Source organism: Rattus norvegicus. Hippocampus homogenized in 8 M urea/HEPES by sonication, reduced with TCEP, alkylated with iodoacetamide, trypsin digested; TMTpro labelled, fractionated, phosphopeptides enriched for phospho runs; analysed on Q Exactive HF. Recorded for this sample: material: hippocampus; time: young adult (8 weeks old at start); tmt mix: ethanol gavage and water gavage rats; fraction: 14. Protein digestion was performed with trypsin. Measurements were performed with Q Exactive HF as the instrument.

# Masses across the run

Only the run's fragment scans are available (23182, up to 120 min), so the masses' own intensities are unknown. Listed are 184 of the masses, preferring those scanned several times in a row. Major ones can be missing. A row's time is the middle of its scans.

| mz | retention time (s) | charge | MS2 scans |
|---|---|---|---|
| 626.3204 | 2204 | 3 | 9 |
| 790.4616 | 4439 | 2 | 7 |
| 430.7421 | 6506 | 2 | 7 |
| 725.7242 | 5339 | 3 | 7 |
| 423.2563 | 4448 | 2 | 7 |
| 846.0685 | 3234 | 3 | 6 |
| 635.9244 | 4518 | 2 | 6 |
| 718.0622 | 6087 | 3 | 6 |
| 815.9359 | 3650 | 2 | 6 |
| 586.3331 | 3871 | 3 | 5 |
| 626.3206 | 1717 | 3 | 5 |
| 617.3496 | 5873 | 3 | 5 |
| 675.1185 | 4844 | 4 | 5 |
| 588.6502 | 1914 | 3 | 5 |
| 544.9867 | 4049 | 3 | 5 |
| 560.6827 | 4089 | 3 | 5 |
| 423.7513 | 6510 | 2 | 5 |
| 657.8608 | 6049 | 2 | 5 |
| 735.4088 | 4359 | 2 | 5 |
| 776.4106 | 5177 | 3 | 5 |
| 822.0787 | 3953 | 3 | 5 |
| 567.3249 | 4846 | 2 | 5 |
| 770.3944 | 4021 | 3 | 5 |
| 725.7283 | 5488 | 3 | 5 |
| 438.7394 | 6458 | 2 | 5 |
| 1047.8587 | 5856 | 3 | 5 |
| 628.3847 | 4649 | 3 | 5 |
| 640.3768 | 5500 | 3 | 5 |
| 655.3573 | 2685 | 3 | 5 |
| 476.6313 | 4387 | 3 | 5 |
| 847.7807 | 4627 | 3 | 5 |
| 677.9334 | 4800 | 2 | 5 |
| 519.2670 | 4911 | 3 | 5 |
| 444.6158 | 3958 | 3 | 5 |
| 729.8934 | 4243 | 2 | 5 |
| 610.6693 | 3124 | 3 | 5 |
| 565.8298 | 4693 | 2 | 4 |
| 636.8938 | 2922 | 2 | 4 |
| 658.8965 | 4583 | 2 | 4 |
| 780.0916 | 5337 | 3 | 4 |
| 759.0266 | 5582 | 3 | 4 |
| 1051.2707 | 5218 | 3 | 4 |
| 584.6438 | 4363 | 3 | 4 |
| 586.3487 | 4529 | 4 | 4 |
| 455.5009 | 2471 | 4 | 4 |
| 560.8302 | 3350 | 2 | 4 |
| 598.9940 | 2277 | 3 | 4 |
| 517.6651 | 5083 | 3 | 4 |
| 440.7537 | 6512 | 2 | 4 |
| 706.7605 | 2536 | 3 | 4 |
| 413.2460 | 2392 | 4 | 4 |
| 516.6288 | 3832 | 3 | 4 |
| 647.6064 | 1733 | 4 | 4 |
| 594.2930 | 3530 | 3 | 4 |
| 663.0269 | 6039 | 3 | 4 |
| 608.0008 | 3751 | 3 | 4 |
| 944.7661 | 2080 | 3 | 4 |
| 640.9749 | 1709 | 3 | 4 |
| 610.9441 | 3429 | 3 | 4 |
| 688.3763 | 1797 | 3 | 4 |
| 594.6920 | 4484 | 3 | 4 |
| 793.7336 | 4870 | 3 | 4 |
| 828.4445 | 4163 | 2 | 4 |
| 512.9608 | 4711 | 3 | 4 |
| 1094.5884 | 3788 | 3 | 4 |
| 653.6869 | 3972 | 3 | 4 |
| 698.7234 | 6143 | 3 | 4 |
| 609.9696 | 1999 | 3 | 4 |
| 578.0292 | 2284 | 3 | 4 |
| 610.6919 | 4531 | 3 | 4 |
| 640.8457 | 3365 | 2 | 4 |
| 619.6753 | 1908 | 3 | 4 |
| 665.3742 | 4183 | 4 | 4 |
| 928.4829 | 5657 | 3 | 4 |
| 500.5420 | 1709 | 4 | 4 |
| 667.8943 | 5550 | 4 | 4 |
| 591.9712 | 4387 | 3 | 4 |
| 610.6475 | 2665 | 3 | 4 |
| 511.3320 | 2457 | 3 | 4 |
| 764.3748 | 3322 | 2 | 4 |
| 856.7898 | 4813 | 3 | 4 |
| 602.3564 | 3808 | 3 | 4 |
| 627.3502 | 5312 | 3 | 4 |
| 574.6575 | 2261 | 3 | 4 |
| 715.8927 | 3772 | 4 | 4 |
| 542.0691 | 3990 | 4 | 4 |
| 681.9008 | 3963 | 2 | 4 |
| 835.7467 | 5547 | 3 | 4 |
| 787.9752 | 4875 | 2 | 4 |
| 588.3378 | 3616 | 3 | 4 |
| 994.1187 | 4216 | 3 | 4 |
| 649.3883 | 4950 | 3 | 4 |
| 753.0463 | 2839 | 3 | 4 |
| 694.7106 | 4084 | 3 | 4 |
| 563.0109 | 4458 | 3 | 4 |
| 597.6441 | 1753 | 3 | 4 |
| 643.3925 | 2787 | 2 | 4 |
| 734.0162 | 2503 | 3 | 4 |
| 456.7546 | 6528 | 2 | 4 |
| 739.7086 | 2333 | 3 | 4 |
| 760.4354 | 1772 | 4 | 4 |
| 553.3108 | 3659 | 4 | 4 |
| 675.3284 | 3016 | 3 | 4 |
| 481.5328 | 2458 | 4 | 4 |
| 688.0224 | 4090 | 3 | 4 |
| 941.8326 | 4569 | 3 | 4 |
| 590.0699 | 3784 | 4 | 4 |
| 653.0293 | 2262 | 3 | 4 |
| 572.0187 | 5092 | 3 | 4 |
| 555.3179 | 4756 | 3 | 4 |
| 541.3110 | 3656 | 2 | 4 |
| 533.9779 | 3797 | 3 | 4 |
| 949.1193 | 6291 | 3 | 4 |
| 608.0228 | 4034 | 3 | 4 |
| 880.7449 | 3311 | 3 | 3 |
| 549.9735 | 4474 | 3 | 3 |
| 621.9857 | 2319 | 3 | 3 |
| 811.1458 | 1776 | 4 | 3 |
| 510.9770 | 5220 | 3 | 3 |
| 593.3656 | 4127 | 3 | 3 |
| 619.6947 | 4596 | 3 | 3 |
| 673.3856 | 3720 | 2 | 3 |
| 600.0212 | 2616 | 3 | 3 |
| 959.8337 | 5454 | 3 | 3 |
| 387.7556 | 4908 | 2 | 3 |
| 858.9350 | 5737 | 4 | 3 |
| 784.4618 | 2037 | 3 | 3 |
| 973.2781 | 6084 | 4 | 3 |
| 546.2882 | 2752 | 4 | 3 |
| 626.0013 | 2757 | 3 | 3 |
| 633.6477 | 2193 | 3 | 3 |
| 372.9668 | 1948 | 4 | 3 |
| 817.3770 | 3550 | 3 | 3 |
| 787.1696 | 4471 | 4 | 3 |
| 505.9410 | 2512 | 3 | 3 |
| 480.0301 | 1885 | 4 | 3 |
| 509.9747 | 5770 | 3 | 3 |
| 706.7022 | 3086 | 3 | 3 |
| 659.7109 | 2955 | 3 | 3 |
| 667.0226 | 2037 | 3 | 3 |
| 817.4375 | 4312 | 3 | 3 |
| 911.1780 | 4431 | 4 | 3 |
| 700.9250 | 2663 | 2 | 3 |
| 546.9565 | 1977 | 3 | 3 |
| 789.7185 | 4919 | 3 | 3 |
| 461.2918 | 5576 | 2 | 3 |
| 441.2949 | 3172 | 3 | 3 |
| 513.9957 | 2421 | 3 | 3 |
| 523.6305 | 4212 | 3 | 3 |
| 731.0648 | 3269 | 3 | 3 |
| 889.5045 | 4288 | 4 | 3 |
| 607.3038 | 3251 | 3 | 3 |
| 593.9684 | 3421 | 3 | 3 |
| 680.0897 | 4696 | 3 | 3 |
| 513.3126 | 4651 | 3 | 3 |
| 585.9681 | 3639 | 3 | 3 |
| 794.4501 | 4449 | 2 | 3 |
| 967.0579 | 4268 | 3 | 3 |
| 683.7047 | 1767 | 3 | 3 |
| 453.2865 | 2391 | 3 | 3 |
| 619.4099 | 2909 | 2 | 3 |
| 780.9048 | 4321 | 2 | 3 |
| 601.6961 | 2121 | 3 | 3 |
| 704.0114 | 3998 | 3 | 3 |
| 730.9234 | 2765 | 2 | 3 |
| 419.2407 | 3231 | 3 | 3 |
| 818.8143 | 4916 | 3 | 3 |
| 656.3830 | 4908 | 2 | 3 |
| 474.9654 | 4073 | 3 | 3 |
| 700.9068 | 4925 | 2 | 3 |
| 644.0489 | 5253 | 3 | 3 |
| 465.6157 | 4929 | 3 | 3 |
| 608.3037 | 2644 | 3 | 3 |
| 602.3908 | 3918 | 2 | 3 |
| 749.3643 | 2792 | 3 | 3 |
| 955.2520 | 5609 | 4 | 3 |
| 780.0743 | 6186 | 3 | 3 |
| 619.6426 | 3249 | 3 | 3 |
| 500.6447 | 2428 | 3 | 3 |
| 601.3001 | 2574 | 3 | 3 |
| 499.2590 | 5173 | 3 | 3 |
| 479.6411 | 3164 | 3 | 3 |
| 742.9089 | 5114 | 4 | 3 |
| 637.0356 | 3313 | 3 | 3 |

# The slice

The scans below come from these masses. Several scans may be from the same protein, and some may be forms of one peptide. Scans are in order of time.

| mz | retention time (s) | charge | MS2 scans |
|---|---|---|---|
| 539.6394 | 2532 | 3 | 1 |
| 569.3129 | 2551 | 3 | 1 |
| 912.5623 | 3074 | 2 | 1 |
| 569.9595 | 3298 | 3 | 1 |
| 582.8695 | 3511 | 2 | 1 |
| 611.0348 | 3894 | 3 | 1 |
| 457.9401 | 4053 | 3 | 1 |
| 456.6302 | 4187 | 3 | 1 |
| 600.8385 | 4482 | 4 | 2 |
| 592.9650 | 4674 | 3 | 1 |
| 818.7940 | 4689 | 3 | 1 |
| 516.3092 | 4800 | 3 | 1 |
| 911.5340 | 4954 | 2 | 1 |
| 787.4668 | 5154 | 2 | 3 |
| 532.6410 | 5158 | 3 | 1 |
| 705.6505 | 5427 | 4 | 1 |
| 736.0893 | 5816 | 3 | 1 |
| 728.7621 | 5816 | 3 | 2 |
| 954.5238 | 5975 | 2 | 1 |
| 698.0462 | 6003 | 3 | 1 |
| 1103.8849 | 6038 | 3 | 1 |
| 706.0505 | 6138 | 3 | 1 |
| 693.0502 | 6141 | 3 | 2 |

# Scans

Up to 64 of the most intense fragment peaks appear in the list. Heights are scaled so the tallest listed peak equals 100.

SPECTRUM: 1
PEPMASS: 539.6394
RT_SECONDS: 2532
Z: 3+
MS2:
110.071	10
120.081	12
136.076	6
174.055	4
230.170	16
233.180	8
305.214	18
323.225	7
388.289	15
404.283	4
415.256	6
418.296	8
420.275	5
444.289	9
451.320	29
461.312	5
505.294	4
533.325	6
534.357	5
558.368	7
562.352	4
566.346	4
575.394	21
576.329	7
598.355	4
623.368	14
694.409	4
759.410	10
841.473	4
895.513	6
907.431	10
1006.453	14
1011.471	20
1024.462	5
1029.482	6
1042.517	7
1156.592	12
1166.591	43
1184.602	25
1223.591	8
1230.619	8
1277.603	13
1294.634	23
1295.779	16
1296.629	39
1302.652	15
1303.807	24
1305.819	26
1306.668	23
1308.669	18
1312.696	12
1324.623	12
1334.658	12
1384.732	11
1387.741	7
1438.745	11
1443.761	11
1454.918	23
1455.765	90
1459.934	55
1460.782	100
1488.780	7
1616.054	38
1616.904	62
Candidates, best first:
  [TMTpro]-RPW[Dioxidation]FAGDK[TMTpro]: 40%
  other: 60%
Peak identities:
451.320 y1
566.346 y2
623.368 y3
694.409 y4
841.473 y5
1156.592 y7
461.312 b1
558.368 b2
1166.591 b7
1042.517 y6-17
759.410 b3-17
1616.904 precursor
120.081 immonium F
305.214 tag ion

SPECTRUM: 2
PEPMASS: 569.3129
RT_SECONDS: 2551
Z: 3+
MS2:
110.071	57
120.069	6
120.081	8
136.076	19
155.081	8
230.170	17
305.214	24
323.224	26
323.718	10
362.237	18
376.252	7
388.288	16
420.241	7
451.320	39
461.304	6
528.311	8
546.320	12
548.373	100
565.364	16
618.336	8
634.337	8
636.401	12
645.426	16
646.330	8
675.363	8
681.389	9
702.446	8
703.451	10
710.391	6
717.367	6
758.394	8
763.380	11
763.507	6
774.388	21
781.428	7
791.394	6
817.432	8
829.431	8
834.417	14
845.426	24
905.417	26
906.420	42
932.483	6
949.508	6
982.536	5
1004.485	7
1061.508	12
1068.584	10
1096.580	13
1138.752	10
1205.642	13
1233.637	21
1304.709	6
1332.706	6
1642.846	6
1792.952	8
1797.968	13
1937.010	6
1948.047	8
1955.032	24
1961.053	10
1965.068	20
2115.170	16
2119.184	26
Candidates, best first:
  [TMTpro]-GPSEDDVGPPK[TMTpro]: 99%
Peak identities:
451.320 y1
548.373 y2
645.426 y3
702.446 y4
362.237 b1
546.320 b3
675.363 b4
905.417 b6
1004.485 b7
1061.508 b8
528.311 b3-18
305.214 tag ion

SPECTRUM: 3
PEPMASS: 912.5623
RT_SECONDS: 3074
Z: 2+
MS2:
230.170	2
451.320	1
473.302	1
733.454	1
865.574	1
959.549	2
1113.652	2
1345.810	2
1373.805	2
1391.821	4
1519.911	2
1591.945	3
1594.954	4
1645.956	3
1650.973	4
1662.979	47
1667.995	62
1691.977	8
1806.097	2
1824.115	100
Candidates, best first:
  [TMTpro]-QK[TMTpro]PEFLK[TMTpro] + a sodium ion in place of a proton (+21.982 Da) (site open): 40%
  other: 60%
Peak identities:
451.320 y1
959.549 y5
865.574 b2
1113.652 b4
1373.805 b6
1345.810 a6
1824.115 precursor

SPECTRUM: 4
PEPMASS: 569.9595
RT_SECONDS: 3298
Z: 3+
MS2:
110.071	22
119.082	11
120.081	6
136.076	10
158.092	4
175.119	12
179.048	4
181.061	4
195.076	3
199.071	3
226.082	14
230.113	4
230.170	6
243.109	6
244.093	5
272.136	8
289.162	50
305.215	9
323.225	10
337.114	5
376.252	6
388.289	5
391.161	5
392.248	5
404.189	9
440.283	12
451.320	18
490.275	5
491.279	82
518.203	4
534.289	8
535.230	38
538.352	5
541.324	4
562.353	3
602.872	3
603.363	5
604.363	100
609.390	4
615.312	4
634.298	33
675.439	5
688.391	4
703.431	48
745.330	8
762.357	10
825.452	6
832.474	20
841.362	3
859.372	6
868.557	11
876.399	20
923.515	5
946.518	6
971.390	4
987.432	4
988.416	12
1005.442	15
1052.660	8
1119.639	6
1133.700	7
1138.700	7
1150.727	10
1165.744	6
Candidates, best first:
  [TMTpro]-ADIVENQVMDNR: 99%
Peak identities:
175.119 y1
289.162 y2
404.189 y3
535.230 y4
634.298 y5
762.357 y6
876.399 y7
1005.442 y8
376.252 b1
491.279 b2
604.363 b3
703.431 b4
832.474 b5
946.518 b6
158.092 y1-17
272.136 y2-17
518.203 y4-17
745.330 y6-17
859.372 y7-17
987.432 y8-18
988.416 y8-17
675.439 a4
226.082 EN-18 internal
243.109 NQ internal
244.093 EN internal
305.215 tag ion

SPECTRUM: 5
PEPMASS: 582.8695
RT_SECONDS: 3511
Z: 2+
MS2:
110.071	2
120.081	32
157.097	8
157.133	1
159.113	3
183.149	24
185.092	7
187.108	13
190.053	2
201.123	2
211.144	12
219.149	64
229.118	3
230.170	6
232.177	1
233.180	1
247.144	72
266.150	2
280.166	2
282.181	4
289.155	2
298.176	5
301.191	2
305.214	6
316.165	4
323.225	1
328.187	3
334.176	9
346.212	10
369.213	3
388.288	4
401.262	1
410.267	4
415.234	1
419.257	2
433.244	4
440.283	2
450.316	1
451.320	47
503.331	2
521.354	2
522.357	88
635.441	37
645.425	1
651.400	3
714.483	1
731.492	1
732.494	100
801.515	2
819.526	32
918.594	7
Candidates, best first:
  VFVSPLAK[TMTpro]: 99%
Peak identities:
451.320 y1
522.357 y2
635.441 y3
732.494 y4
819.526 y5
410.267 y5^2+
918.594 y6
247.144 b2
346.212 b3
433.244 b4
714.483 y4-18
801.515 y5-18
401.262 y5-18^2+
415.234 b4-18
219.149 a2
157.097 SP-28 internal
159.113 VS-28 internal
183.149 PL-28 internal
185.092 SP internal
187.108 VS internal
211.144 PL internal
280.166 SPL-18 internal
282.181 PLA internal
298.176 SPL internal
316.165 FVS-18 internal
334.176 FVS internal
369.213 SPLA internal
120.081 immonium F
305.214 tag ion

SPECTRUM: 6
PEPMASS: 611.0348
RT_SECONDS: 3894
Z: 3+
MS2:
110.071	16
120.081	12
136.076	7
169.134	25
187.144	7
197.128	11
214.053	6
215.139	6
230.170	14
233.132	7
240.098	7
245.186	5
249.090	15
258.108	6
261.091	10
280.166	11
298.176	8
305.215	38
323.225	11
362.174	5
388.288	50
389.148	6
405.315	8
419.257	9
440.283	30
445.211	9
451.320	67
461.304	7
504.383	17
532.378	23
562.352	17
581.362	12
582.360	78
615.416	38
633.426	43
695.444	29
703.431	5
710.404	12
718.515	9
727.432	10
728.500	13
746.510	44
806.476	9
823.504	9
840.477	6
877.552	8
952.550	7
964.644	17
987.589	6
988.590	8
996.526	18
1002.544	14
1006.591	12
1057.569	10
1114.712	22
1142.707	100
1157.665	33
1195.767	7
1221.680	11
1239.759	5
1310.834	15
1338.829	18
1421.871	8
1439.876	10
Candidates, best first:
  [TMTpro]-YLEK[TMTpro]PVTM[Oxidation]LL: 99%
Peak identities:
245.186 y2
581.362 b2
710.404 b3
1142.707 b4
1239.759 b5
1338.829 b6
1439.876 b7
1421.871 b7-18
440.283 a1
1114.712 a4
1310.834 a6
136.076 immonium Y
305.215 tag ion

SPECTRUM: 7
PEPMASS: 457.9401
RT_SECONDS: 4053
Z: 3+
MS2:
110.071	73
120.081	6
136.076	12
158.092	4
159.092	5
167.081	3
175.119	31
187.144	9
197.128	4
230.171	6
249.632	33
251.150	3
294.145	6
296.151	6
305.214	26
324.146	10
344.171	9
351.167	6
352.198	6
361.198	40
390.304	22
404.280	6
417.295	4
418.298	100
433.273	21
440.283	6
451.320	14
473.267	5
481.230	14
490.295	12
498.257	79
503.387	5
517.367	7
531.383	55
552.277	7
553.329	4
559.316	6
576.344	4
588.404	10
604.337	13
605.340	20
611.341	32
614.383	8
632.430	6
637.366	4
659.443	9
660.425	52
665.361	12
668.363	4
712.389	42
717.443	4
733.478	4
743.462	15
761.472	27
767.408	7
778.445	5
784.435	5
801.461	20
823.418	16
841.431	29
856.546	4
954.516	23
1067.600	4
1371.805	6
Candidates, best first:
  [TMTpro]-LLETIHWR: 99%
Peak identities:
175.119 y1
361.198 y2
498.257 y3
249.632 y3^2+
611.341 y4
712.389 y5
841.431 y6
954.516 y7
418.298 b1
531.383 b2
660.425 b3
761.472 b4
158.092 y1-17
344.171 y2-17
481.230 y3-17
823.418 y6-18
743.462 b4-18
856.546 b5-18
390.304 a1
503.387 a2
632.430 a3
733.478 a4
1371.805 precursor
251.150 IH internal
296.151 HW-28 internal
324.146 HW internal
352.198 TIH internal
110.071 immonium H
159.092 immonium W
305.214 tag ion

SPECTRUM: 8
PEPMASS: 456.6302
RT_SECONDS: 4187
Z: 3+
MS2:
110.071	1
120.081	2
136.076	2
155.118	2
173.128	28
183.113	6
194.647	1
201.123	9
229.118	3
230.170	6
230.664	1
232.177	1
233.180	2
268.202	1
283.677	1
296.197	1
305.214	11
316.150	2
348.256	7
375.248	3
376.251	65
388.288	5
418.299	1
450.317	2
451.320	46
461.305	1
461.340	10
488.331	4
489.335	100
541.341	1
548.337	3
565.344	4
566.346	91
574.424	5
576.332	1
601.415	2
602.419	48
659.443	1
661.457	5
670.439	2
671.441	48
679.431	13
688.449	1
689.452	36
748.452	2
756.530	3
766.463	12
Candidates, best first:
  [TMTpro]-AILSLDK[TMTpro]: 99%
Peak identities:
451.320 y1
566.346 y2
283.677 y2^2+
679.431 y3
766.463 y4
376.251 b1
489.335 b2
602.419 b3
689.452 b4
548.337 y2-18
748.452 y4-18
671.441 b4-18
348.256 a1
461.340 a2
574.424 a3
661.457 a4
173.128 LS-28 internal
183.113 LS-18 internal
201.123 LS internal
229.118 LD internal
316.150 SLD internal
305.214 tag ion

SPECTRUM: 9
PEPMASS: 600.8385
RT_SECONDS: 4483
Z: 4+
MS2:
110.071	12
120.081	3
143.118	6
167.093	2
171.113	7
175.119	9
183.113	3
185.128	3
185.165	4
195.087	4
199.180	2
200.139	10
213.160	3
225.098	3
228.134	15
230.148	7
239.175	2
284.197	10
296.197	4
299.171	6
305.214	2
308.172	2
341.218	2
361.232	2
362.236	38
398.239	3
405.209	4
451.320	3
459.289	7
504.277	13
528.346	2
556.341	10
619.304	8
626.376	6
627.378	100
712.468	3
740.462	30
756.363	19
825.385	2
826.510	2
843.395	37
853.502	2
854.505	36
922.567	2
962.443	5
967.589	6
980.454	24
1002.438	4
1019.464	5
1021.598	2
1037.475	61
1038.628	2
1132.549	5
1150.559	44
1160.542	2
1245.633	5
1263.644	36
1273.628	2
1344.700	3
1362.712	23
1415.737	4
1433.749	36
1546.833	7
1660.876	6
Candidates, best first:
  [TMTpro]-GPPALNIAVLLGHSHDVTER: 99%
Peak identities:
175.119 y1
405.209 y3
504.277 y4
619.304 y5
756.363 y6
843.395 y7
980.454 y8
1037.475 y9
1150.559 y10
1263.644 y11
1362.712 y12
1433.749 y13
1546.833 y14
1660.876 y15
362.236 b1
459.289 b2
556.341 b3
627.378 b4
740.462 b5
854.505 b6
967.589 b7
1038.628 b8
825.385 y7-18
962.443 y8-18
1019.464 y9-18
1132.549 y10-18
1245.633 y11-18
1344.700 y12-18
1415.737 y13-18
1021.598 b8-17
528.346 a3
712.468 a5
826.510 a6
143.118 AV-28 internal
167.093 GH-28 internal
171.113 AV internal
185.128 AL internal
185.165 VL-28 internal
195.087 GH internal
200.139 LN-28 internal
213.160 VL internal
225.098 HS internal
228.134 LN internal
284.197 IAV internal
299.171 ALN internal
308.172 LGH internal
341.218 LNI internal
398.239 NIAV internal
110.071 immonium H
305.214 tag ion

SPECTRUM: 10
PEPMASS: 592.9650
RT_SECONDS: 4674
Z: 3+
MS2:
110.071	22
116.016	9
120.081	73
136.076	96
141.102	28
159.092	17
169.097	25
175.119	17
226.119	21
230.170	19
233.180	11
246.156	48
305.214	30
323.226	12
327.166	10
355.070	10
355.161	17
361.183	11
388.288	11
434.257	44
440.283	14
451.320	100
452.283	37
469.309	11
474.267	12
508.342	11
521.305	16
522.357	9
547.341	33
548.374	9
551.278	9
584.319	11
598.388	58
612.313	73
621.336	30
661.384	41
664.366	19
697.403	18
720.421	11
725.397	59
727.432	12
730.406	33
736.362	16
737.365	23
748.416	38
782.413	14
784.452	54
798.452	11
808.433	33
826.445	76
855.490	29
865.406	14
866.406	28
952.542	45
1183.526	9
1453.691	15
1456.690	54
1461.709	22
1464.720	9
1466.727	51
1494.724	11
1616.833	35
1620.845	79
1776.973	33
Candidates, best first:
  [TMTpro]-ELNSYEDFLDAR picked at isotope +1: 99%
Peak identities:
175.119 y1
246.156 y2
361.183 y3
474.267 y4
621.336 y5
736.362 y6
865.406 y7
434.257 b1
547.341 b2
661.384 b3
748.416 b4
730.406 b4-18
720.421 a4
120.081 immonium F
136.076 immonium Y
305.214 tag ion
737.365 y6 13C
866.406 y7 13C

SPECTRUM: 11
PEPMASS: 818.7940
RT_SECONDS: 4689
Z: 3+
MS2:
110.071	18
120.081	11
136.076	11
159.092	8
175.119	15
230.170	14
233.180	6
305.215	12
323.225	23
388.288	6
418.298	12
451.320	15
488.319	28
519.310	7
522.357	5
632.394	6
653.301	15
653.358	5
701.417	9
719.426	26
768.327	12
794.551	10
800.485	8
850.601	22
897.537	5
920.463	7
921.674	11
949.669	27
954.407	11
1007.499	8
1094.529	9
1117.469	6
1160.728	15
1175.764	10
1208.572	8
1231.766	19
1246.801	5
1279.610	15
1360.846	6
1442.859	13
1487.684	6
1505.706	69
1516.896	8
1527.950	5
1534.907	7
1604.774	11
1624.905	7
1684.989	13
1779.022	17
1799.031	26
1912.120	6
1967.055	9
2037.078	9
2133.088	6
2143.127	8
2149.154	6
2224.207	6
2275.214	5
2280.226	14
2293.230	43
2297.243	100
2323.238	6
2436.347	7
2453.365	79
Candidates, best first:
  [TMTpro]-LK[TMTpro]VPEANSSWMDTVIR: 99%
Peak identities:
175.119 y1
488.319 y4
920.463 y7
1007.499 y8
1094.529 y9
1208.572 y10
1279.610 y11
1505.706 y13
1604.774 y14
2037.078 y15
418.298 b1
850.601 b2
949.669 b3
1175.764 b5
1246.801 b6
1360.846 b7
1534.907 b9
1967.055 b12
1487.684 y13-18
1516.896 b9-18
2149.154 b14-18
921.674 a3
159.092 immonium W
305.215 tag ion

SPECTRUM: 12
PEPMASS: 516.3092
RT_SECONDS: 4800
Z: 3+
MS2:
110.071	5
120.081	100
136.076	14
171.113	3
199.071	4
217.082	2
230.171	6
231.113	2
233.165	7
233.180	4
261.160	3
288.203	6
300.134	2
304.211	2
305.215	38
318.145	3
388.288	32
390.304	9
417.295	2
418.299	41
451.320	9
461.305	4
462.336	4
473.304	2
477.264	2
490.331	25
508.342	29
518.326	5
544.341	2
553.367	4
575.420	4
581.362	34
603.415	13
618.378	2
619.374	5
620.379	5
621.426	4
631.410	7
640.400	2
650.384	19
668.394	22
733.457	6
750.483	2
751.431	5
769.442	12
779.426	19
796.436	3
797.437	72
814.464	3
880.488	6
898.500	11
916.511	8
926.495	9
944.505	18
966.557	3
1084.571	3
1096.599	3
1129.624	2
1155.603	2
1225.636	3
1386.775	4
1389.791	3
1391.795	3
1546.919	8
Candidates, best first: unassigned

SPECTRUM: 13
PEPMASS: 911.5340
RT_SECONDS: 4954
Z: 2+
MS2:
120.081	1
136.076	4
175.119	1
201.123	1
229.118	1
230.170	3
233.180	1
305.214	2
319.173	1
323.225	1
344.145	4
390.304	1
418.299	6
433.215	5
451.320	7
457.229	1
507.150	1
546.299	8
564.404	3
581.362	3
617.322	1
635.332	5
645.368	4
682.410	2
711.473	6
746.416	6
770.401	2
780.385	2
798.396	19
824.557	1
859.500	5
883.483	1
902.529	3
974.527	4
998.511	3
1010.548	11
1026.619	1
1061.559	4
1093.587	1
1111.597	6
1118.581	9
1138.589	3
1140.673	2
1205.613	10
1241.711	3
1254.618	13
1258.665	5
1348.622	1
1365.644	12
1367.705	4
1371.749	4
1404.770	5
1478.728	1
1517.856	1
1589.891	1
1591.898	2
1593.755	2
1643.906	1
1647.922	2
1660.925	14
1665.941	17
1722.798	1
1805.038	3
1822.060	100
Candidates, best first:
  [TMTpro]-LYTNDSIFLK[TMTpro]: 99%
Peak identities:
451.320 y1
564.404 y2
711.473 y3
824.557 y4
1026.619 y6
1241.711 y8
1404.770 y9
418.299 b1
581.362 b2
682.410 b3
998.511 b6
1111.597 b7
1258.665 b8
1371.749 b9
1093.587 b7-18
390.304 a1
902.529 precursor-18^2+
1822.060 precursor
120.081 immonium F
136.076 immonium Y
305.214 tag ion
Probably co-isolated: [TMTpro]-ENSYIVEDIC[Carbamidomethyl]SGSDLTVINSGR (3+), giving y1 175.119, y3 319.173, y4 433.215, y5 546.299, b3 635.332, y6 645.368, y7 746.416, b4 798.396, y8 859.500, y9 974.527, b6 1010.548, y10 1061.559, y11 1118.581, y12 1205.613, b8 1254.618, y13 1365.644, b9 1367.705, y14 1478.728, y15 1593.755, y16 1722.798

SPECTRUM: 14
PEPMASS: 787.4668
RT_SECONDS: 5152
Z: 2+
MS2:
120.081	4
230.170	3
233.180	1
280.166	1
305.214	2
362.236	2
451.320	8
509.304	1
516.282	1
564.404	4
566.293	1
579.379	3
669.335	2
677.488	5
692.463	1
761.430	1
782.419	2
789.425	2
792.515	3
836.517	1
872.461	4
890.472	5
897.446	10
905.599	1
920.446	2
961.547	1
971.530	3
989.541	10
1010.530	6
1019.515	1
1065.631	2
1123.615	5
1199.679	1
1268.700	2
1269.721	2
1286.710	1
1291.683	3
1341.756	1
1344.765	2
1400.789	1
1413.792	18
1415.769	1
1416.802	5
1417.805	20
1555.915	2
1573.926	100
Candidates, best first:
  [TMTpro]-GFC[Carbamidomethyl]IDILK[TMTpro]: 99%
Peak identities:
451.320 y1
564.404 y2
677.488 y3
792.515 y4
905.599 y5
1065.631 y6
362.236 b1
509.304 b2
669.335 b3
782.419 b4
897.446 b5
1010.530 b6
1123.615 b7
1573.926 precursor
120.081 immonium F
305.214 tag ion

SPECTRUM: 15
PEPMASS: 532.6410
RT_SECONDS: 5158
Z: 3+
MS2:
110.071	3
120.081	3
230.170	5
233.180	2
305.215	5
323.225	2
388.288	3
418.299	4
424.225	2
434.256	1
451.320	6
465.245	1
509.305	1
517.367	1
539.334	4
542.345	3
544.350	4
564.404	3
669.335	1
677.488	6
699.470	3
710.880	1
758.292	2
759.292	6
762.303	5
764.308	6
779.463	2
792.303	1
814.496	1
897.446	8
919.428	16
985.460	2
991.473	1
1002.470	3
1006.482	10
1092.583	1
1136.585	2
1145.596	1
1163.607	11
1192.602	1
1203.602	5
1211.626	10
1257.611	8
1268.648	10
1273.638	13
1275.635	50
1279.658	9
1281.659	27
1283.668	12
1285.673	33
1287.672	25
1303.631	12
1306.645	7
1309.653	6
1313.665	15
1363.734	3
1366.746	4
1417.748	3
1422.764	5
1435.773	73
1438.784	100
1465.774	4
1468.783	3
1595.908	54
Candidates, best first:
  [TMTpro]-GFC[Carbamidomethyl]IDILK[TMTpro], carrying a sodium ion in place of a proton (+21.982 Da) at an undetermined site: 40%
  other: 60%
Peak identities:
451.320 y1
564.404 y2
677.488 y3
814.496 y4
509.305 b2
669.335 b3
919.428 b5
1145.596 b7
1595.908 precursor
120.081 immonium F
305.215 tag ion

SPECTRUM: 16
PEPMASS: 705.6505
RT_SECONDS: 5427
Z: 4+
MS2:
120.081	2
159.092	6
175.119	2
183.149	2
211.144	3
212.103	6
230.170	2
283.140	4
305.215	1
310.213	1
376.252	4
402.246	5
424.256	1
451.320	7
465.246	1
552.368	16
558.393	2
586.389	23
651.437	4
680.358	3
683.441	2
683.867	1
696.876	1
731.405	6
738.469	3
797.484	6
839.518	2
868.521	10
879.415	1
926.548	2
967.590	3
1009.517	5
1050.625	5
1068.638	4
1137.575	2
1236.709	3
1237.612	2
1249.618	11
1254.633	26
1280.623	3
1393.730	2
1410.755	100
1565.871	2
Candidates, best first:
  [TMTpro]-APLPNAVTWPLVNSESTSVTK[TMTpro]: 99%
Peak identities:
451.320 y1
552.368 y2
651.437 y3
738.469 y4
839.518 y5
926.548 y6
1565.871 y12
376.252 b1
586.389 b3
683.441 b4
797.484 b5
868.521 b6
967.590 b7
1068.638 b8
1050.625 b8-18
1236.709 b9-18
558.393 a3
283.140 PNA internal
310.213 PLV internal
424.256 PLVN internal
159.092 immonium W
305.215 tag ion

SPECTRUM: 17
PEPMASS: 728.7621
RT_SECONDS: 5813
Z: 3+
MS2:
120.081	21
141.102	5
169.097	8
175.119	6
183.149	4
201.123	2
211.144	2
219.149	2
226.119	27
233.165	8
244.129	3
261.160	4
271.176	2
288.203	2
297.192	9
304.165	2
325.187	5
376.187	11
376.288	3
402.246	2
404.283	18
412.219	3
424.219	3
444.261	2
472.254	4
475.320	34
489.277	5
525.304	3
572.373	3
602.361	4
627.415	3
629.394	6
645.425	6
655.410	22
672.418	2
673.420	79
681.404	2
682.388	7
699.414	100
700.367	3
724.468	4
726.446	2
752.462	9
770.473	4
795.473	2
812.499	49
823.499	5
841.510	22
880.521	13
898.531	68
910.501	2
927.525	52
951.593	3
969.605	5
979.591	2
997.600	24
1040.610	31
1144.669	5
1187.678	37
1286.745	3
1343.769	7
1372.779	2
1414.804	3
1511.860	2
Candidates, best first:
  [TMTpro]-VAPTPAGVFIDIPISNIR: 99%
Peak identities:
175.119 y1
288.203 y2
402.246 y3
489.277 y4
602.361 y5
699.414 y6
812.499 y7
927.525 y8
1040.610 y9
1187.678 y10
1286.745 y11
1343.769 y12
1414.804 y13
1511.860 y14
404.283 b1
475.320 b2
572.373 b3
673.420 b4
770.473 b5
841.510 b6
898.531 b7
997.600 b8
1144.669 b9
1372.779 b11
271.176 y2-17
472.254 y4-17
681.404 y6-18
682.388 y6-17
795.473 y7-17
910.501 y8-17
655.410 b4-18
752.462 b5-18
823.499 b6-18
880.521 b7-18
979.591 b8-18
376.288 a1
645.425 a4
969.605 a8
141.102 AP-28 internal
169.097 AP internal
183.149 IP-28 internal
201.123 IS internal
211.144 IP internal
226.119 PAG internal
233.165 FI-28 internal
261.160 FI internal
304.165 GVF internal
325.187 PAGV internal
376.187 FID internal
412.219 PISN internal
424.219 PTPAG internal
525.304 PISNI internal
120.081 immonium F

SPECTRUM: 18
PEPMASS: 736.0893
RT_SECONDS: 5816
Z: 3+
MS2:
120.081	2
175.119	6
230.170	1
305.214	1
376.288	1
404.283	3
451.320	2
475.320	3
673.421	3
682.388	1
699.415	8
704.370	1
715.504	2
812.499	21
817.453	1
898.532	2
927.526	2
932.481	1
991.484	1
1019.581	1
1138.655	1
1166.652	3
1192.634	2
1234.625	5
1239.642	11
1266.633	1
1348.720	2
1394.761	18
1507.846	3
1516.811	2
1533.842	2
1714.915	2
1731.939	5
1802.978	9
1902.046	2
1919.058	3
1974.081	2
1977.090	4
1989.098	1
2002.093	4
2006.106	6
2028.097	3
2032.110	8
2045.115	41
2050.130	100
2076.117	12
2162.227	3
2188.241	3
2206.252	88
Candidates, best first: not identified

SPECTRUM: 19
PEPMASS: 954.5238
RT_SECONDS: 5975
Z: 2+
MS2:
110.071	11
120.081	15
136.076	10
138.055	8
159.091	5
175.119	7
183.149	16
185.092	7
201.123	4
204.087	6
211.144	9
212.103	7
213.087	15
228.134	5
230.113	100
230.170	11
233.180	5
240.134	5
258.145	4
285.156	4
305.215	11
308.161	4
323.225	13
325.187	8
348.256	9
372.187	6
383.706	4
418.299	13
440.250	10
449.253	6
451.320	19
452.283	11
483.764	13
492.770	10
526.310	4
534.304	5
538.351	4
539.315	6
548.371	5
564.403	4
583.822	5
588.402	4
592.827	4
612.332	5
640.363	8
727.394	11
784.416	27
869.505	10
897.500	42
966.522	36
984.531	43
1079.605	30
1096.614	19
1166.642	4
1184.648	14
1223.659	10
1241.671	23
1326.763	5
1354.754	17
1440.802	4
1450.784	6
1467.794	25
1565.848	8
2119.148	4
Candidates, best first:
  [TMTpro]-FSTSGLSISGLNPLPN: 99%
Peak identities:
230.113 y2
440.250 y4
452.283 b1
539.315 b2
640.363 b3
727.394 b4
784.416 b5
897.500 b6
984.531 b7
1184.648 b9
1241.671 b10
1354.754 b11
1565.848 b13
212.103 y2-18
213.087 y2-17
325.187 y3-18
966.522 b7-18
1079.605 b8-18
1166.642 b9-18
1223.659 b10-18
1450.784 b12-18
869.505 a6
1326.763 a11
183.149 PL-28 internal
201.123 LS internal
211.144 PL internal
228.134 LN internal
240.134 SGL-18 internal
258.145 SGL internal
285.156 GLN internal
372.187 SGLN internal
120.081 immonium F
305.215 tag ion

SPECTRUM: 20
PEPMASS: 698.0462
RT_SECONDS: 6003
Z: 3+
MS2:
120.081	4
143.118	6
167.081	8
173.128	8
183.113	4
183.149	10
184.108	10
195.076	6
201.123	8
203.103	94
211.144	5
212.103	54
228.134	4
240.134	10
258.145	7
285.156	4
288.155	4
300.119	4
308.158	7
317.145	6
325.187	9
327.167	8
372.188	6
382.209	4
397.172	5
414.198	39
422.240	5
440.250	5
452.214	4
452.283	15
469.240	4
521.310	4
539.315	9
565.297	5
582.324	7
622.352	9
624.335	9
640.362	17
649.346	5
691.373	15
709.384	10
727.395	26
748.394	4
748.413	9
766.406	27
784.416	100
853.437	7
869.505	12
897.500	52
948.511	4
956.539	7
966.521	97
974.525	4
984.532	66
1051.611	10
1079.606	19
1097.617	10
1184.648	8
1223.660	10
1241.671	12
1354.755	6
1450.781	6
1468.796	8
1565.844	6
Relative to scan 19, the neutral mass is about 184.08 Da heavier. Shared peaks include that scan's b4, b5, b6, b7, b9, b10, b11 and b13. Shifted by that mass: that scan's y2 to 414.198 (y4 here), y4 to 624.335 (y6 here).
Candidates, best first:
  [TMTpro]-FSTSGLSISGLNPLPNPS: 99%
Peak identities:
203.103 y2
317.145 y3
414.198 y4
624.335 y6
452.283 b1
539.315 b2
640.362 b3
727.395 b4
784.416 b5
897.500 b6
984.532 b7
1097.617 b8
1184.648 b9
1241.671 b10
1354.755 b11
1468.796 b12
1565.844 b13
300.119 y3-17
397.172 y4-17
521.310 b2-18
622.352 b3-18
709.384 b4-18
766.406 b5-18
966.521 b7-18
1079.606 b8-18
1223.660 b10-18
1450.781 b12-18
869.505 a6
956.539 a7
173.128 LS-28 internal
183.113 LS-18 internal
183.149 PL-28 internal
184.108 NP-28 internal
201.123 LS internal
211.144 PL internal
212.103 NP internal
228.134 LN internal
240.134 SGL-18 internal
258.145 SGL internal
285.156 GLN internal
288.155 SIS internal
325.187 LNP internal
372.188 SGLN internal
382.209 GLNP internal
422.240 NPLP internal
120.081 immonium F

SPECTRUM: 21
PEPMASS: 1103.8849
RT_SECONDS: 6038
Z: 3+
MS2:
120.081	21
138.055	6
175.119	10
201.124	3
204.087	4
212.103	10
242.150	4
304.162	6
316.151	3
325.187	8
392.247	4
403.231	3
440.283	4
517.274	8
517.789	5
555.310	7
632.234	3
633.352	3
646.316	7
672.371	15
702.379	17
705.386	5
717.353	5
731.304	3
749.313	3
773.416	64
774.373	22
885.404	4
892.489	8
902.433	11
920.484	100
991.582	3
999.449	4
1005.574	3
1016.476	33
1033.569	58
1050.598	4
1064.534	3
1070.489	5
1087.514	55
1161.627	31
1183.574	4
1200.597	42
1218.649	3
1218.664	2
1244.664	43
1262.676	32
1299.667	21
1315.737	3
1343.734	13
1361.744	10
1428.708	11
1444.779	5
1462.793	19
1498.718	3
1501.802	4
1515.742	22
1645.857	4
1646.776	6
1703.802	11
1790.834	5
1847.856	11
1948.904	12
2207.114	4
Candidates, best first:
  [TMTpro]-SYFAFLQTVTGSGMSEVIANQGAENVER: 99%
Peak identities:
175.119 y1
304.162 y2
403.231 y3
517.274 y4
646.316 y5
717.353 y6
774.373 y7
902.433 y8
1016.476 y9
1087.514 y10
1200.597 y11
1299.667 y12
1428.708 y13
1515.742 y14
1646.776 y15
1703.802 y16
1790.834 y17
1847.856 y18
1948.904 y19
392.247 b1
555.310 b2
702.379 b3
773.416 b4
920.484 b5
1033.569 b6
1161.627 b7
1262.676 b8
1361.744 b9
1462.793 b10
885.404 y8-17
999.449 y9-17
1070.489 y10-17
1183.574 y11-17
1498.718 y14-17
1244.664 b8-18
1343.734 b9-18
1444.779 b10-18
1501.802 b11-18
1645.857 b13-18
892.489 a5
1005.574 a6
201.124 TV internal
242.150 LQ internal
316.151 SEV internal
120.081 immonium F

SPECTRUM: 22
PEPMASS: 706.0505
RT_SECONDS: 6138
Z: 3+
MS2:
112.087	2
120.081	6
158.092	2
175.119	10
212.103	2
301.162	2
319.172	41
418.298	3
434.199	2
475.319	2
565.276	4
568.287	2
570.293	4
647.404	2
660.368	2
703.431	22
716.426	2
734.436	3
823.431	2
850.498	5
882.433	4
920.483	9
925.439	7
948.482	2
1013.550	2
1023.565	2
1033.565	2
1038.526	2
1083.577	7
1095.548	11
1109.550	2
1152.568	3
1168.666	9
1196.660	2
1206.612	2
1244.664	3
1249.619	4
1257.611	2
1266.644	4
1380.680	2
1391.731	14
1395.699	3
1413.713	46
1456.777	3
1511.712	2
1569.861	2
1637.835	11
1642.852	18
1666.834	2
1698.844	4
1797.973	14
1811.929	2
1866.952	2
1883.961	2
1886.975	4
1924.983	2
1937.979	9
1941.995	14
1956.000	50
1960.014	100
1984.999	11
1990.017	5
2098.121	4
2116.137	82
Candidates, best first: unassigned

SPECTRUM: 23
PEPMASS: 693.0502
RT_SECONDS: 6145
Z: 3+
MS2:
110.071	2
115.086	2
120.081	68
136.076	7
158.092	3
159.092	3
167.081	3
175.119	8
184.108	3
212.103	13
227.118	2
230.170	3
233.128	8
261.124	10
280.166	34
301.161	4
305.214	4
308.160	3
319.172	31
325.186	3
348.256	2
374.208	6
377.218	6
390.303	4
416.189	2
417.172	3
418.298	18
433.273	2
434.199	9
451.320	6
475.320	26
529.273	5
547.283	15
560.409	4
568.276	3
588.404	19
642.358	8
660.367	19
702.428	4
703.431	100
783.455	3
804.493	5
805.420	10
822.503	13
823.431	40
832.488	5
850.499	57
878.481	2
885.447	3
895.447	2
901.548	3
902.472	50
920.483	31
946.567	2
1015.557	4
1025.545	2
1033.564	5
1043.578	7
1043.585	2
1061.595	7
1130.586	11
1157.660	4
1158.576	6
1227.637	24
Candidates, best first:
  [TMTpro]-LGLDFPN[Ammonia-loss]LPYLIDGSR: 70%
  other: 30%
Peak identities:
175.119 y1
319.172 y3
434.199 y4
547.283 y5
660.367 y6
823.431 y7
920.483 y8
1033.564 y9
1130.586 y10
1227.637 y11
418.298 b1
475.320 b2
588.404 b3
703.431 b4
850.499 b5
1157.660 b8
158.092 y1-17
301.161 y3-18
416.189 y4-18
417.172 y4-17
529.273 y5-18
642.358 y6-18
805.420 y7-18
902.472 y8-18
1015.557 y9-18
832.488 b5-18
390.303 a1
560.409 a3
822.503 a5
233.128 PY-28 internal
261.124 PY internal
308.160 PN[Ammonia-loss]L internal
374.208 LPY internal
568.276 PN[Ammonia-loss]LPY internal
120.081 immonium F
136.076 immonium Y
305.214 tag ion

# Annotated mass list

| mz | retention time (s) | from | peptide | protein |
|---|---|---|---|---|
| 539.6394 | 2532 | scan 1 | [TMTpro]-RPW[Dioxidation]FAGDK[TMTpro] (only a guess) | Gstm1 (or a close relative), if the peptide is right |
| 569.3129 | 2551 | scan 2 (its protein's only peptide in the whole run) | [TMTpro]-GPSEDDVGPPK[TMTpro] | Ddx21 (rests on one peptide) |
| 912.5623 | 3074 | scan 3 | [TMTpro]-QK[TMTpro]PEFLK[TMTpro] + a sodium ion in place of a proton (+21.982 Da) (site open) (only a guess) | Gstm1, if the peptide is right |
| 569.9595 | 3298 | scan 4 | [TMTpro]-ADIVENQVMDNR | Gstm1 |
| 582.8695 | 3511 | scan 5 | VFVSPLAK[TMTpro] | Dlat |
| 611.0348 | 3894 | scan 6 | [TMTpro]-YLEK[TMTpro]PVTM[Oxidation]LL | Dlat |
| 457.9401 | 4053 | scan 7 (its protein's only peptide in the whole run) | [TMTpro]-LLETIHWR | Zmym3 (rests on one peptide) |
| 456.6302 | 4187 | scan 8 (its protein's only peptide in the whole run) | [TMTpro]-AILSLDK[TMTpro] | Slc23a2 (rests on one peptide) |
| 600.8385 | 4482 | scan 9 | [TMTpro]-GPPALNIAVLLGHSHDVTER | Grin2a |
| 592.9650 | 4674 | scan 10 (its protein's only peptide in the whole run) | [TMTpro]-ELNSYEDFLDAR picked at isotope +1 | Lnpep (rests on one peptide) |
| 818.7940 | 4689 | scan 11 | [TMTpro]-LK[TMTpro]VPEANSSWMDTVIR | Dlat |
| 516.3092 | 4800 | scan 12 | no label | - |
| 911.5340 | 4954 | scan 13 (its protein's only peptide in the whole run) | [TMTpro]-LYTNDSIFLK[TMTpro] | Lysmd1 (rests on one peptide) |
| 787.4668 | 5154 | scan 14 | [TMTpro]-GFC[Carbamidomethyl]IDILK[TMTpro] | Grin2a (or a close relative) |
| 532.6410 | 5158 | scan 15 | [TMTpro]-GFC[Carbamidomethyl]IDILK[TMTpro] plus a sodium ion in place of a proton (+21.982 Da), site not determined (only a guess) | Grin2a (or a close relative), if the peptide is right |
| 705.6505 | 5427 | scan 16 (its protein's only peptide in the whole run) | [TMTpro]-APLPNAVTWPLVNSESTSVTK[TMTpro] | Gprasp2 (rests on one peptide) |
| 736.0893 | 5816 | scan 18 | no label | - |
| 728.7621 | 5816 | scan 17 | [TMTpro]-VAPTPAGVFIDIPISNIR | Dlat |
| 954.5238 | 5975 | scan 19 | [TMTpro]-FSTSGLSISGLNPLPN | Ina |
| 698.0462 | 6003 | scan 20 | [TMTpro]-FSTSGLSISGLNPLPNPS | Ina |
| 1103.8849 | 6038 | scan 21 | [TMTpro]-SYFAFLQTVTGSGMSEVIANQGAENVER | Xpot |
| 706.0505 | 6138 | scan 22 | no label | - |
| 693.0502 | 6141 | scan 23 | [TMTpro]-LGLDFPN[Ammonia-loss]LPYLIDGSR (uncertain) | Gstm1, if the peptide is right |

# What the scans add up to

- Scans 5, 6, 11 and 17: 4 peptides of Dihydrolipoyllysine-residue acetyltransferase component of pyruvate dehydrogenase complex, mitochondrial (Dlat, P08461). These scans cover residues 341-348, 397-414, 474-489 and 623-632 of its 632 residues.
- Scans 9 and 14: 2 peptides of Glutamate receptor ionotropic, NMDA 2A (Grin2a, Q00959). These scans cover residues 30-49 and 458-465 of its 1464 residues. 1 of the peptides could also come from a close relative. Scan 15 may belong here too.
- Scans 19 and 20: 2 peptides of Alpha-internexin (Ina, P23565). These scans cover residues 407-424 of its 505 residues.